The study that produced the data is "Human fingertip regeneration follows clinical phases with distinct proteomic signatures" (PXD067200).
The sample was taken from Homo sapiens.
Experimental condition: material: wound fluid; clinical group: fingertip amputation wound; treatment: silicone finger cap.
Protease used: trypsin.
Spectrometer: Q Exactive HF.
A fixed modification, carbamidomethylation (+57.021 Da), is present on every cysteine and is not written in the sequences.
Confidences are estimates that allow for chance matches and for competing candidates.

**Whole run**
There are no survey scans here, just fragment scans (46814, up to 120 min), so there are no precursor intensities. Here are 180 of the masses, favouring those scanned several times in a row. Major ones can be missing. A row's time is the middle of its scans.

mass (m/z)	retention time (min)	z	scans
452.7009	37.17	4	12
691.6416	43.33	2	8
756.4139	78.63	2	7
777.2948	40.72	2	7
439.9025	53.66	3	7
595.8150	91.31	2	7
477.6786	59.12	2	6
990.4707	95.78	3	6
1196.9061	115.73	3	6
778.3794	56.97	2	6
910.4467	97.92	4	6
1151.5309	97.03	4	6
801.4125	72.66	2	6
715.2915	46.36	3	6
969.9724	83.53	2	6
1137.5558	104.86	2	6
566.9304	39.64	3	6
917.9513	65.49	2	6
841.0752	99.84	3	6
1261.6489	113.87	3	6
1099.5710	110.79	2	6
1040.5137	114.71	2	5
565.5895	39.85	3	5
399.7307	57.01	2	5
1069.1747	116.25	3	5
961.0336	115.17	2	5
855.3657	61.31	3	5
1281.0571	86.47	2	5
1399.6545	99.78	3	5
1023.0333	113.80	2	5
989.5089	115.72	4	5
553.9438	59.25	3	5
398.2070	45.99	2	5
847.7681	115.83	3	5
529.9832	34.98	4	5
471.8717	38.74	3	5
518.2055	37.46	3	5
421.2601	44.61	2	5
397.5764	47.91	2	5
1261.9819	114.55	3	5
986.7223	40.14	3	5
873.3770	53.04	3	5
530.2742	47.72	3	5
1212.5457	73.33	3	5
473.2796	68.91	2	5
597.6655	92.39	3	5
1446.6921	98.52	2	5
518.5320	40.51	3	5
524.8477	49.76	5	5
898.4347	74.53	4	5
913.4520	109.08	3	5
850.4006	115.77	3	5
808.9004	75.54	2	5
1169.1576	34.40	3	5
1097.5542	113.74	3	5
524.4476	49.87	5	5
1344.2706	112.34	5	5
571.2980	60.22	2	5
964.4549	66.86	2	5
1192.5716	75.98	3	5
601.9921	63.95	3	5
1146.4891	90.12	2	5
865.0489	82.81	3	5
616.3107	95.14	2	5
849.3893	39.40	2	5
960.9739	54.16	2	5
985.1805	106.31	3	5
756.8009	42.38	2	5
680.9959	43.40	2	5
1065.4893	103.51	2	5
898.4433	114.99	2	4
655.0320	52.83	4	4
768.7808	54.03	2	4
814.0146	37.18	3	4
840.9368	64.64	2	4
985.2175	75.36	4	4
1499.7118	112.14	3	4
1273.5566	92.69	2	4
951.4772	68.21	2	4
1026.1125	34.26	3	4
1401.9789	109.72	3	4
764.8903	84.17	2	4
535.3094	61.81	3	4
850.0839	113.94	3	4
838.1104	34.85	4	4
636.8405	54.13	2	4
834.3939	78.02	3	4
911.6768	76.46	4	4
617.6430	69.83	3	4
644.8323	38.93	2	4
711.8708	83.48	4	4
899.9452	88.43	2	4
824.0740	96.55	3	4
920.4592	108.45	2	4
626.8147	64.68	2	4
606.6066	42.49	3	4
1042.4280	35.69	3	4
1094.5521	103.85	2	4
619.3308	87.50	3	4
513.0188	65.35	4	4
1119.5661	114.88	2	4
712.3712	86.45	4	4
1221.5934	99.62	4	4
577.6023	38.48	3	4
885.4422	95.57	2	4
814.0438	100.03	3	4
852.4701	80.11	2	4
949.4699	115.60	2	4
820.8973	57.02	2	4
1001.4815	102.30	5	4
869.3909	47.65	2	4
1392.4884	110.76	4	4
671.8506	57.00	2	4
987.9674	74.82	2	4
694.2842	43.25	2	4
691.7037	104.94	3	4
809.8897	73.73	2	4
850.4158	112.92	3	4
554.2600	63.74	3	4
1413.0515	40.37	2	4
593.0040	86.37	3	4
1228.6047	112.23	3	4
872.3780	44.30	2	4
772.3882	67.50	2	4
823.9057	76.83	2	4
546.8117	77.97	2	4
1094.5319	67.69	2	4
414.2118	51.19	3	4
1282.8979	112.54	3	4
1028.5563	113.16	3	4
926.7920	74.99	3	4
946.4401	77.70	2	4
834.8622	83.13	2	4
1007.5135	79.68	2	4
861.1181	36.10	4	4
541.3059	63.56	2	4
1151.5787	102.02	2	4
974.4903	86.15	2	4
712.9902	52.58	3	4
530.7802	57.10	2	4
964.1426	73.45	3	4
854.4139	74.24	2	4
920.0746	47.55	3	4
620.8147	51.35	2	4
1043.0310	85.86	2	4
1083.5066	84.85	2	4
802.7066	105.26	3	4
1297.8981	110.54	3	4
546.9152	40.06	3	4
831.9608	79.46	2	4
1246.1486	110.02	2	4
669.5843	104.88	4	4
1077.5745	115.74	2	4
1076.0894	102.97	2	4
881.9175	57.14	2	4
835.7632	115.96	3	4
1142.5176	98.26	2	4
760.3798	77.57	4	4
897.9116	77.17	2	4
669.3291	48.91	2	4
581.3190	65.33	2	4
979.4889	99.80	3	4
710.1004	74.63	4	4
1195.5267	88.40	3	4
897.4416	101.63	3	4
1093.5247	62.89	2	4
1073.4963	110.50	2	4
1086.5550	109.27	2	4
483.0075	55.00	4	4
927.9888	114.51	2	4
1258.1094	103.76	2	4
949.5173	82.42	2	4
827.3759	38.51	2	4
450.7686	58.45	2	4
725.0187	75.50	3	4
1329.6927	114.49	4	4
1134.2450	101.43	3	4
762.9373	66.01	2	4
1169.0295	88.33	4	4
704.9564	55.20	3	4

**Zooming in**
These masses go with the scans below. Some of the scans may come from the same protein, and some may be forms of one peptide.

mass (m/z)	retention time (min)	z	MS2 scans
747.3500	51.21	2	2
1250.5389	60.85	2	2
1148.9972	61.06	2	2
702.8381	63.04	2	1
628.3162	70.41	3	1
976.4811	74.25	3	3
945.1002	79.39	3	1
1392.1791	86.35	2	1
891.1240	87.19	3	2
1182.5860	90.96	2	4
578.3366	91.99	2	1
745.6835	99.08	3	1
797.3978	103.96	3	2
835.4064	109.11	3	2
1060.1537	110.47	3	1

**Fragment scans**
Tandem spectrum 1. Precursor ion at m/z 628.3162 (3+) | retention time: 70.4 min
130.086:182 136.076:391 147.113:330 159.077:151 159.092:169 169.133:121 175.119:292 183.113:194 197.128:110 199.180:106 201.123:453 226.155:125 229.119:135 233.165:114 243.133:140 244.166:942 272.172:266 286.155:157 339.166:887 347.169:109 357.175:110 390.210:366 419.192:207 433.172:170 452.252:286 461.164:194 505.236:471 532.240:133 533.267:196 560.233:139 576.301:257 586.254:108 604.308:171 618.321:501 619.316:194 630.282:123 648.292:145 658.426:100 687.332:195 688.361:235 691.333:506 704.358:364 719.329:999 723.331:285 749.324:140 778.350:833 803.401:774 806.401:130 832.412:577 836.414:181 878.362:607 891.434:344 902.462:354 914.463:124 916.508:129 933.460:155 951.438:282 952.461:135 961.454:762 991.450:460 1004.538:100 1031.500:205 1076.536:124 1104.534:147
Best hit: SLNKEHPNQEVVDNTR with an M+3 precursor (prob. 98%)
Fragment annotation:
175.119 y1
183.113 b2-H2O
201.123 b2
339.166 QEV-H2O internal
357.175 QEV internal
390.210 y3
505.236 y4
604.308 y5
688.361 b12^2+
719.329 y12^2+
806.401 b7
832.412 y7
902.462 b8-H2O
1031.500 b9-NH3

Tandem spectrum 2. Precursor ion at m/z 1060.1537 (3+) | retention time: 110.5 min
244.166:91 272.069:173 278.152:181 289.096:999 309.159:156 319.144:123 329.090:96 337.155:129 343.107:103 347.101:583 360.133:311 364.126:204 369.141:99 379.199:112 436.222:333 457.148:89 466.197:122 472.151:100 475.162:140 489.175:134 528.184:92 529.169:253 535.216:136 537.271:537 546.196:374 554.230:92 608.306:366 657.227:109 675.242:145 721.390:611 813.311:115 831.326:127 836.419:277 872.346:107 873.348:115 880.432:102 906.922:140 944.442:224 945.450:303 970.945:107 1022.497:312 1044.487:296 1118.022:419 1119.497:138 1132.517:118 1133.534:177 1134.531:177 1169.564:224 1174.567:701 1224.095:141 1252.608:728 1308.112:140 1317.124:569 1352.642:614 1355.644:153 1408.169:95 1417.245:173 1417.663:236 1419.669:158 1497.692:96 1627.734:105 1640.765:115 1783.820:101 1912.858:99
Best hit: GECQAEGVLFFQGDREWFWDLATGTMK (prob. 99%)
Fragment annotation:
278.152 y2
289.096 CQ internal
329.090 b3-H2O
347.101 b3
360.133 CQA internal
379.199 y3
436.222 y4
457.148 b4-H2O
475.162 b4
489.175 ECQA internal
528.184 b5-H2O
529.169 b5-NH3
537.271 y5
546.196 b5
608.306 y6
657.227 b6-H2O
675.242 b6
721.390 y7
813.311 b8-H2O
831.326 b8
836.419 y8
906.922 y15^2+
970.945 y16^2+
1022.497 y9
1044.487 y17^2+
1118.022 y18^2+
1169.564 y10
1174.567 y19^2+
1224.095 y20^2+
1252.608 y21^2+
1308.112 y22-H2O^2+
1317.124 y22^2+
1352.642 y23^2+
1355.644 y11
1408.169 y24-NH3^2+

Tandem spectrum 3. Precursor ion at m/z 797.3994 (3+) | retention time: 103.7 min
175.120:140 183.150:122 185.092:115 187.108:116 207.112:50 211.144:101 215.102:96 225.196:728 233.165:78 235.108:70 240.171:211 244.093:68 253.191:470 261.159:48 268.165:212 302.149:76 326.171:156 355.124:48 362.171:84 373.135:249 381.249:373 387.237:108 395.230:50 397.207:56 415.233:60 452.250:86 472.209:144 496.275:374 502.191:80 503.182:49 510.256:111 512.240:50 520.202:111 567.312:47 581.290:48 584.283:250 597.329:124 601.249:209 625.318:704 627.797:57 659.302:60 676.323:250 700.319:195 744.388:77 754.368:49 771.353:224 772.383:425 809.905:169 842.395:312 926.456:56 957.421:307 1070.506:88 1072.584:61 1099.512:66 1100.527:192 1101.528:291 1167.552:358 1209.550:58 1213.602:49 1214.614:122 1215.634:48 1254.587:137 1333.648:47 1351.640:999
Best hit: [Delta:H(2)C(2)]-LLQDEFPGIPSPLDAAVECHR (prob. 90%)
Fragment annotation:
175.120 y1
183.150 IP-CO internal
185.092 PS internal
211.144 IP internal
225.196 a2
244.093 QD internal
253.191 b2
268.165 PGI internal
302.149 FPG internal
326.171 PLD internal
355.124 QDE-H2O internal
373.135 QDE internal
381.249 b3
395.230 IPSP internal
397.207 PLDA internal
415.233 FPGI internal
452.250 PGIPS internal
472.209 y3
496.275 b4
510.256 PSPLD internal
520.202 QDEF internal
567.312 PLDAAV internal
581.290 PSPLDA internal
584.283 y10^2+
601.249 y4
625.318 b5
627.797 y11^2+
676.323 y12^2+
700.319 y5
744.388 a6
754.368 b6-H2O
771.353 y6
772.383 b6
809.905 y15^2+
842.395 y7
926.456 b8
957.421 y8
1070.506 y9
1167.552 y10
1254.587 y11
1351.640 y12

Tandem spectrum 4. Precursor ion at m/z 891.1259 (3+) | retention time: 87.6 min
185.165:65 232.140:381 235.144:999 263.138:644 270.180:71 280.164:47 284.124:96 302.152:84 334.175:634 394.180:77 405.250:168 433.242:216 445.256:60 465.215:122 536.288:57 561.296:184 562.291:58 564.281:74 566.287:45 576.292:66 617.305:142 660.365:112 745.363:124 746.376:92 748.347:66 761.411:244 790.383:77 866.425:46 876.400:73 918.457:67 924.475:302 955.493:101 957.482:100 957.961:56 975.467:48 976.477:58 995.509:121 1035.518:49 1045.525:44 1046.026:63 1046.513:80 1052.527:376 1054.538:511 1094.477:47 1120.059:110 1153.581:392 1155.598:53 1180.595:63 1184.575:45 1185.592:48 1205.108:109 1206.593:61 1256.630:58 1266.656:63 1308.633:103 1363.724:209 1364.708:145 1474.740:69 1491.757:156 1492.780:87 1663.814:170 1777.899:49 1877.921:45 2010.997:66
Best hit: YVAVMPPHIGDQPLTGAYTVTLDGR (prob. 99%)
Fragment annotation:
232.140 y2
235.144 a2
263.138 b2
270.180 VAV internal
302.152 AVM internal
334.175 b3
405.250 a4
433.242 b4
445.256 PPHI internal
536.288 a5
561.296 y5
564.281 b5
617.305 PPHIGD internal
660.365 y6
761.411 y7
924.475 y8
957.482 y18^2+
995.509 y9
1035.518 y10-NH3
1045.525 y20-H2O^2+
1046.026 y20-NH3^2+
1052.527 y10
1054.538 y20^2+
1120.059 y21^2+
1153.581 y11
1205.108 y23^2+
1266.656 y12
1308.633 b12
1363.724 y13
1474.740 y14-NH3
1491.757 y14
1663.814 y16
2010.997 y19

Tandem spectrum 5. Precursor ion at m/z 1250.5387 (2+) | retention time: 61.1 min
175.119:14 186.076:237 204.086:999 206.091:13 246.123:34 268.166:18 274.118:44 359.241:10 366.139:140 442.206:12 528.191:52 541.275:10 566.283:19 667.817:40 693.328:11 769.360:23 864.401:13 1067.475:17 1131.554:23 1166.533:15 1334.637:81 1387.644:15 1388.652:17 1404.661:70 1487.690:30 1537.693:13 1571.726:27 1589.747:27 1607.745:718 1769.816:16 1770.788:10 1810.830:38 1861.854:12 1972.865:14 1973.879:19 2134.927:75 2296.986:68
Best hit: SWPAVGN[Glycan:HexNAc3Hex3]CSSALR (prob. 90%)
Fragment annotation:
175.119 y1
186.076 oxonium HexNAc-H2O
204.086 oxonium HexNAc
246.123 a2
268.166 PAV internal
274.118 b2
359.241 y3
366.139 oxonium HexHexNAc
442.206 b4
528.191 oxonium Hex2HexNAc
541.275 b5
566.283 y11^2+
693.328 y6
864.401 y8
1131.554 y11
1404.661 Y0
1607.745 Y1
1810.830 Y2
1972.865 Y3
1973.879 Y3 iso1
2134.927 Y4
2296.986 Y5

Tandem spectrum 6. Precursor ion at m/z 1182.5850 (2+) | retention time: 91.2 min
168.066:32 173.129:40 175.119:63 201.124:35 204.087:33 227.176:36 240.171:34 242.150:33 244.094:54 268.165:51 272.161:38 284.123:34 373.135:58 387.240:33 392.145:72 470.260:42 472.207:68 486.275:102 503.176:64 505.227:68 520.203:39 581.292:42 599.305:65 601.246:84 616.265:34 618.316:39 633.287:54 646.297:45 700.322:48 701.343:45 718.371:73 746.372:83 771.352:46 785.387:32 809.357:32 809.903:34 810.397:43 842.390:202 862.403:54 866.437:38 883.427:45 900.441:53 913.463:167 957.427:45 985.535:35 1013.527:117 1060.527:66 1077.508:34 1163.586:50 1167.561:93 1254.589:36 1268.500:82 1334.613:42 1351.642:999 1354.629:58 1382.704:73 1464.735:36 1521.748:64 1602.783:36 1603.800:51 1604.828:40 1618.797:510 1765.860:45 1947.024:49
Against scan 3, this peptide measures about 26.02 Da lighter. The peaks in common include that scan's y5, y6, y7, y8, y10, y11, y12 and y15^2+. Moved by the same mass: that scan's b2 to 227.176, b4 to 470.260, b5 to 599.305, b6 to 746.372, b8 to 900.441.
Best hit: LLQDEFPGIPSPLDAAVECHR (prob. 99%)
Fragment annotation:
175.119 y1
227.176 b2
242.150 LQ internal
244.094 QD internal
268.165 PGI internal
373.135 QDE internal
392.145 DEF internal
470.260 b4
472.207 y3
520.203 QDEF internal
581.292 b5-H2O
599.305 b5
601.246 y4
700.322 y5
746.372 b6
771.352 y6
809.903 y15^2+
810.397 y15^2+ iso1
842.390 y7
883.427 y16^2+
900.441 b8
957.427 y8
985.535 a9
1013.527 b9
1167.561 y10
1254.589 y11
1334.613 y12-NH3
1351.642 y12
1464.735 y13
1521.748 y14
1618.797 y15
1765.860 y16

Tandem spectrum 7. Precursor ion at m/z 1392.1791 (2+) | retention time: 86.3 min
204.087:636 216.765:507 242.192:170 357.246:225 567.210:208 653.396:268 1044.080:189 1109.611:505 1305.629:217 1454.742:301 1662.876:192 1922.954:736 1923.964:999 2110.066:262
Best hit: LNFNGEGEPEELMVDNWRPAQPLK (prob. 60%)
Fragment annotation:
357.246 y3
653.396 y6
1109.611 y9
1454.742 y12
1922.954 y16
1923.964 y16 iso1

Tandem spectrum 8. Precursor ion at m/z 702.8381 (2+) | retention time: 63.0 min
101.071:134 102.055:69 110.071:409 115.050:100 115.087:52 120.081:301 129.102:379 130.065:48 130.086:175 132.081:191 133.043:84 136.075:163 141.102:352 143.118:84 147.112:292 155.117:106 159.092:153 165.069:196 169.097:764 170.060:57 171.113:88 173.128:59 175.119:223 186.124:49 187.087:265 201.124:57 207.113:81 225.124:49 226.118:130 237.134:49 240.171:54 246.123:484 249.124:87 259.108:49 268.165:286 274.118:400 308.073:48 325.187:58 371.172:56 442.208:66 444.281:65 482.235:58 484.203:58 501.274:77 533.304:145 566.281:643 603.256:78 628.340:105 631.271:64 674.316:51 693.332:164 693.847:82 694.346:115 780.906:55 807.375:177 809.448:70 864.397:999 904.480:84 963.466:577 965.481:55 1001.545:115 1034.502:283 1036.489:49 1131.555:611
Best hit: SWPAVGNCSSALR (prob. 99%)
Fragment annotation:
133.043 imm(C(cam))
141.102 PA-CO internal
143.118 AV-CO internal
159.092 imm(W)
169.097 PA internal
171.113 AV internal
175.119 y1
246.123 a2
268.165 PAV internal
274.118 b2
325.187 PAVG internal
371.172 b3
442.208 b4
482.235 y9^2+
533.304 y5
566.281 y11^2+
693.332 y6
807.375 y7
864.397 y8
963.466 y9
1034.502 y10
1131.555 y11

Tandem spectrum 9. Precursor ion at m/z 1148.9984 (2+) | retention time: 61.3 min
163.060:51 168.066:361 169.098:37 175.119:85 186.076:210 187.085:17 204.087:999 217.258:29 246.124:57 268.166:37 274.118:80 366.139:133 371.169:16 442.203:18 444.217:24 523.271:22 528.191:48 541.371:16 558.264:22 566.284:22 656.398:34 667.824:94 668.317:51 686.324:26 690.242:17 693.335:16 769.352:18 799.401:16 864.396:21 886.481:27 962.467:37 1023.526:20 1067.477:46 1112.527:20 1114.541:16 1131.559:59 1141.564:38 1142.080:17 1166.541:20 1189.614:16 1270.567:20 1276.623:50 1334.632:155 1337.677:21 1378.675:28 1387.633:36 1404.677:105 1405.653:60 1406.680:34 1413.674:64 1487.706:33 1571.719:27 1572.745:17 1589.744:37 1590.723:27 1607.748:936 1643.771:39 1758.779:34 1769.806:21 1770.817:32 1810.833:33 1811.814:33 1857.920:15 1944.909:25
Best hit: SWPAVGN[Glycan:HexNAc2Hex3]CSSALR (prob. 90%)
Fragment annotation:
168.066 oxonium HexNAc-2H2O
169.098 PA internal
175.119 y1
186.076 oxonium HexNAc-H2O
204.087 oxonium HexNAc
246.124 a2
268.166 PAV internal
274.118 b2
366.139 oxonium HexHexNAc
371.169 b3
442.203 b4
523.271 b5-H2O
528.191 oxonium Hex2HexNAc
566.284 y11^2+
693.335 y6
864.396 y8
1114.541 y11-NH3
1131.559 y11
1404.677 Y0
1607.748 Y1
1810.833 Y2

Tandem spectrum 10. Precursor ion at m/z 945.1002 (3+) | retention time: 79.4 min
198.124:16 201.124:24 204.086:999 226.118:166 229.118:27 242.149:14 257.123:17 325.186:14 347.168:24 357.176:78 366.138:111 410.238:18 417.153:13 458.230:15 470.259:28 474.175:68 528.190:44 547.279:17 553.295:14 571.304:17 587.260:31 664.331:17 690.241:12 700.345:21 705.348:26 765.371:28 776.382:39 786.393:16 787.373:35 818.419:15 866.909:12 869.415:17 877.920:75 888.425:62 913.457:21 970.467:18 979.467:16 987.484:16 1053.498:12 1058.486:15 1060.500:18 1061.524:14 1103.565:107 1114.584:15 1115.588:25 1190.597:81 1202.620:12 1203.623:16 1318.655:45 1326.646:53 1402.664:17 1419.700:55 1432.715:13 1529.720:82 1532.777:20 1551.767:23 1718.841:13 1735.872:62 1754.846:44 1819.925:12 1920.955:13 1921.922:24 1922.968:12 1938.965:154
Best hit: ALPQPQN[Glycan:HexNAc3Hex3]VTSLLGCTH with an M+2 precursor (prob. 90%)
Fragment annotation:
198.124 PQ-CO internal
201.124 VT internal
204.086 oxonium HexNAc
226.118 PQ internal
257.123 y2
366.138 oxonium HexHexNAc
410.238 b4
417.153 y3
474.175 y4
528.190 oxonium Hex2HexNAc
587.260 y5
700.345 y6
776.382 y14^2+
787.373 y7
888.425 y8
987.484 y9
1326.646 y12
1551.767 y14
1735.872 Y0
1938.965 Y1

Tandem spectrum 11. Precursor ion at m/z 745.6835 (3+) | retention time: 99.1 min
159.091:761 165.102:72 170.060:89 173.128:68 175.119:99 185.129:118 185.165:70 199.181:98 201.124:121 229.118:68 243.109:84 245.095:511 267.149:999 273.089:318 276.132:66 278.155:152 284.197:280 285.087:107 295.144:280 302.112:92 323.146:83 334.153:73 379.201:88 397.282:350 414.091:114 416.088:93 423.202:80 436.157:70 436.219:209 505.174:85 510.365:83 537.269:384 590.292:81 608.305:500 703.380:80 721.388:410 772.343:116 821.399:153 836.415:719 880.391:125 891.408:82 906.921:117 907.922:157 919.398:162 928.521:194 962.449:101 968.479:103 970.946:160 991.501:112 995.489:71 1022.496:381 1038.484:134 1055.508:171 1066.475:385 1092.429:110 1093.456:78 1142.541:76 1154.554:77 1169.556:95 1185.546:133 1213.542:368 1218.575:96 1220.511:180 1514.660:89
Relative to scan 2, the neutral mass is about 943.41 Da lighter. Shared peaks include that scan's y5, y6, y7, y8, y9, y10, y15^2+ and y16^2+.
Best hit: FFQGDREWFWDLATGTMK (prob. 99%)
Fragment annotation:
159.091 imm(W)
185.129 LA internal
201.124 DL-CO internal
229.118 DL internal
267.149 a2
276.132 FQ internal
278.155 y2
295.144 b2
302.112 WD internal
334.153 WF internal
379.201 y3
423.202 b3
436.219 y4
537.269 y5
590.292 y6-H2O
608.305 y6
703.380 y7-H2O
721.388 y7
836.415 y8
880.391 b7
891.408 b14-H2O^2+
906.921 y15^2+
970.946 y16^2+
1022.496 y9
1038.484 a8
1066.475 b8
1169.556 y10
1185.546 a9
1213.542 b9
1514.660 b11

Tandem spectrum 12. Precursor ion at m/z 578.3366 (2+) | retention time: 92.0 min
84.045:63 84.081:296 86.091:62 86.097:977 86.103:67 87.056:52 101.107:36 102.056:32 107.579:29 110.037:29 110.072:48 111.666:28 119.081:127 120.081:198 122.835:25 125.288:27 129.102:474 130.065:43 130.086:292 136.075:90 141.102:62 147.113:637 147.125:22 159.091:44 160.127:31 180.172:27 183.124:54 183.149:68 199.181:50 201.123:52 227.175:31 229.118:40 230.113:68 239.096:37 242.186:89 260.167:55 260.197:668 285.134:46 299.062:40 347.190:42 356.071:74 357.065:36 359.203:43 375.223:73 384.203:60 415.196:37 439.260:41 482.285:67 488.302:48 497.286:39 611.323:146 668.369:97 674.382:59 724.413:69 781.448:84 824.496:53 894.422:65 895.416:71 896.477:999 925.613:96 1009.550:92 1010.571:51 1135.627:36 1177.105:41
Best hit: [Delta:H(2)C(2)]-RLWWLDLK (prob. 80%)
Fragment annotation:
84.081 imm(K-NH3)
86.097 imm(L/I)
101.107 imm(K)
129.102 y1-H2O
130.086 y1-NH3
147.113 y1
159.091 imm(W)
183.124 b1
201.123 LD-CO internal
229.118 LD internal
242.186 y2-H2O
260.197 y2
375.223 y3
415.196 WLD internal
482.285 b3
488.302 y4
668.369 b4
674.382 y5
781.448 b5
896.477 b6
1009.550 b7

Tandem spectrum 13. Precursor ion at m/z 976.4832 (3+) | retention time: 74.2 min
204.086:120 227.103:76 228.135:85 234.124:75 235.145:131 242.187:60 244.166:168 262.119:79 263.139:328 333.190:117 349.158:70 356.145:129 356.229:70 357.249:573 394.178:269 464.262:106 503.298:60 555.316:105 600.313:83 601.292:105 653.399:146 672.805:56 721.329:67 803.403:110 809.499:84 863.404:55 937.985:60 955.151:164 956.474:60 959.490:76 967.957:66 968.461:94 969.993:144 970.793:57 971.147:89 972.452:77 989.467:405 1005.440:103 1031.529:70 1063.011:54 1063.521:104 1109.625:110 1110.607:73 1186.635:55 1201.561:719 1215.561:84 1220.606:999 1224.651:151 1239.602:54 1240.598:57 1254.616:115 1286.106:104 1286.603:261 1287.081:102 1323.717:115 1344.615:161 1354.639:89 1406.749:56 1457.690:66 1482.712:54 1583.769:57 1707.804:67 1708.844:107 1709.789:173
Best hit: KLNFNGEGEPEELM[Oxidation]VDNWRPAQPLK (prob. 99%)
Fragment annotation:
242.187 b2
356.145 EPE internal
356.229 b3
357.249 y3
503.298 b4
555.316 y9^2+
600.313 b5-NH3
653.399 y6
672.805 b12^2+
803.403 b7
809.499 y7
955.151 prec-CH4SO^3+
969.993 y16^2+
972.452 b9-NH3
989.467 b9
1063.011 y18^2+
1063.521 y18^2+ iso1
1109.625 y9
1215.561 b11
1224.651 y10
1254.616 y22-CH4SO^2+
1286.106 b22^2+
1286.603 y22^2+
1323.717 y11
1344.615 b12
1406.749 y12-CH4SO
1457.690 b13
Likely co-fragmented peptide: NLNEKDYELLCLDGTR [z=2] - b2 228.135, y3 333.190, y6 721.329, y10 1239.602, y11 1354.639

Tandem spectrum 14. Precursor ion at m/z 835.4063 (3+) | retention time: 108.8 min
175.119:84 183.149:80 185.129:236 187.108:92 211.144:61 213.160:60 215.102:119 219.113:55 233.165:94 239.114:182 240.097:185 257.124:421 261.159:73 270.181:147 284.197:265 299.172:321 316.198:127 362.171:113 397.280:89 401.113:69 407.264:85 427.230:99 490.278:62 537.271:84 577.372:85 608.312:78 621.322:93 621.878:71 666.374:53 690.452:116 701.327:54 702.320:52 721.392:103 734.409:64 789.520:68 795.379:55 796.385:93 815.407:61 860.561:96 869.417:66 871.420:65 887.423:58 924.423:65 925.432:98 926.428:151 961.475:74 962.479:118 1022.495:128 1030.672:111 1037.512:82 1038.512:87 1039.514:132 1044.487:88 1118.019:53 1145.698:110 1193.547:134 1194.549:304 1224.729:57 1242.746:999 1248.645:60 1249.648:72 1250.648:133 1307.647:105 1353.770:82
Against scan 11, this peptide measures about 269.17 Da heavier. Shared peaks include that scan's y5, y6, y7 and y9.
Best hit: GVLFFQGDREWFWDLATGTMK (prob. 90%)
Fragment annotation:
270.181 b3
362.171 y3-NH3
537.271 y5
608.312 y6
721.392 y7
1022.495 y9
1044.487 y17^2+
1118.019 y18^2+

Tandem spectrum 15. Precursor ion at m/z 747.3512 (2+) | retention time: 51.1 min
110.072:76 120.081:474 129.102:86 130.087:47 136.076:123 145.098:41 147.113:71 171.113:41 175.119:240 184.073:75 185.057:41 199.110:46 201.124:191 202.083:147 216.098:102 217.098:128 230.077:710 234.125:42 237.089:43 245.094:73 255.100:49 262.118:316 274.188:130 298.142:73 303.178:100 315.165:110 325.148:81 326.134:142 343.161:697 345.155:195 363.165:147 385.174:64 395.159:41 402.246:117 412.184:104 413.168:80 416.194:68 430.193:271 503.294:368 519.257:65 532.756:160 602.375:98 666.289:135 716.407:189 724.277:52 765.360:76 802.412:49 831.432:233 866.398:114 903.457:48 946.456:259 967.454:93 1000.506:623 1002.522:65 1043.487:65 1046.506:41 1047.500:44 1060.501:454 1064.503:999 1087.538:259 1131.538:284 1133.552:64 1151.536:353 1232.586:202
Best hit: no reliable match

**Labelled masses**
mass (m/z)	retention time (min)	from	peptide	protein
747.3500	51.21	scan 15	unlabelled	-
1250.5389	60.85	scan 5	SWPAVGN[Glycan:HexNAc3Hex3]CSSALR	HPX
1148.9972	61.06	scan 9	SWPAVGN[Glycan:HexNAc2Hex3]CSSALR	HPX
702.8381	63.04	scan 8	SWPAVGNCSSALR	HPX
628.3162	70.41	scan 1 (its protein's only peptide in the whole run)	SLNKEHPNQEVVDNTR with an M+3 precursor	KATNAL2 (rests on one peptide)
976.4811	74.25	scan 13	KLNFNGEGEPEELM[Oxidation]VDNWRPAQPLK	CA2
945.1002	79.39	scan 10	ALPQPQN[Glycan:HexNAc3Hex3]VTSLLGCTH with an M+2 precursor	HPX
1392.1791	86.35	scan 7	LNFNGEGEPEELMVDNWRPAQPLK (uncertain)	CA2, if the peptide is right
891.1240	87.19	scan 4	YVAVMPPHIGDQPLTGAYTVTLDGR	BLVRB
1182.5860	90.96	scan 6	LLQDEFPGIPSPLDAAVECHR	HPX
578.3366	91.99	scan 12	[Delta:H(2)C(2)]-RLWWLDLK (uncertain)	HPX, if the peptide is right
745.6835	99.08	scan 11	FFQGDREWFWDLATGTMK	HPX
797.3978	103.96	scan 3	[Delta:H(2)C(2)]-LLQDEFPGIPSPLDAAVECHR	HPX
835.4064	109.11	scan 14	GVLFFQGDREWFWDLATGTMK	HPX
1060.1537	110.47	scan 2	GECQAEGVLFFQGDREWFWDLATGTMK	HPX

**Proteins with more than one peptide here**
- Scans 2, 3, 5, 6, 8, 9, 10, 11 and 14: 6 peptides of Hemopexin (HPX, P02790). These scans cover residues 131-178, 181-193 and 447-462 of its 462 residues. Scan 12 may belong here too.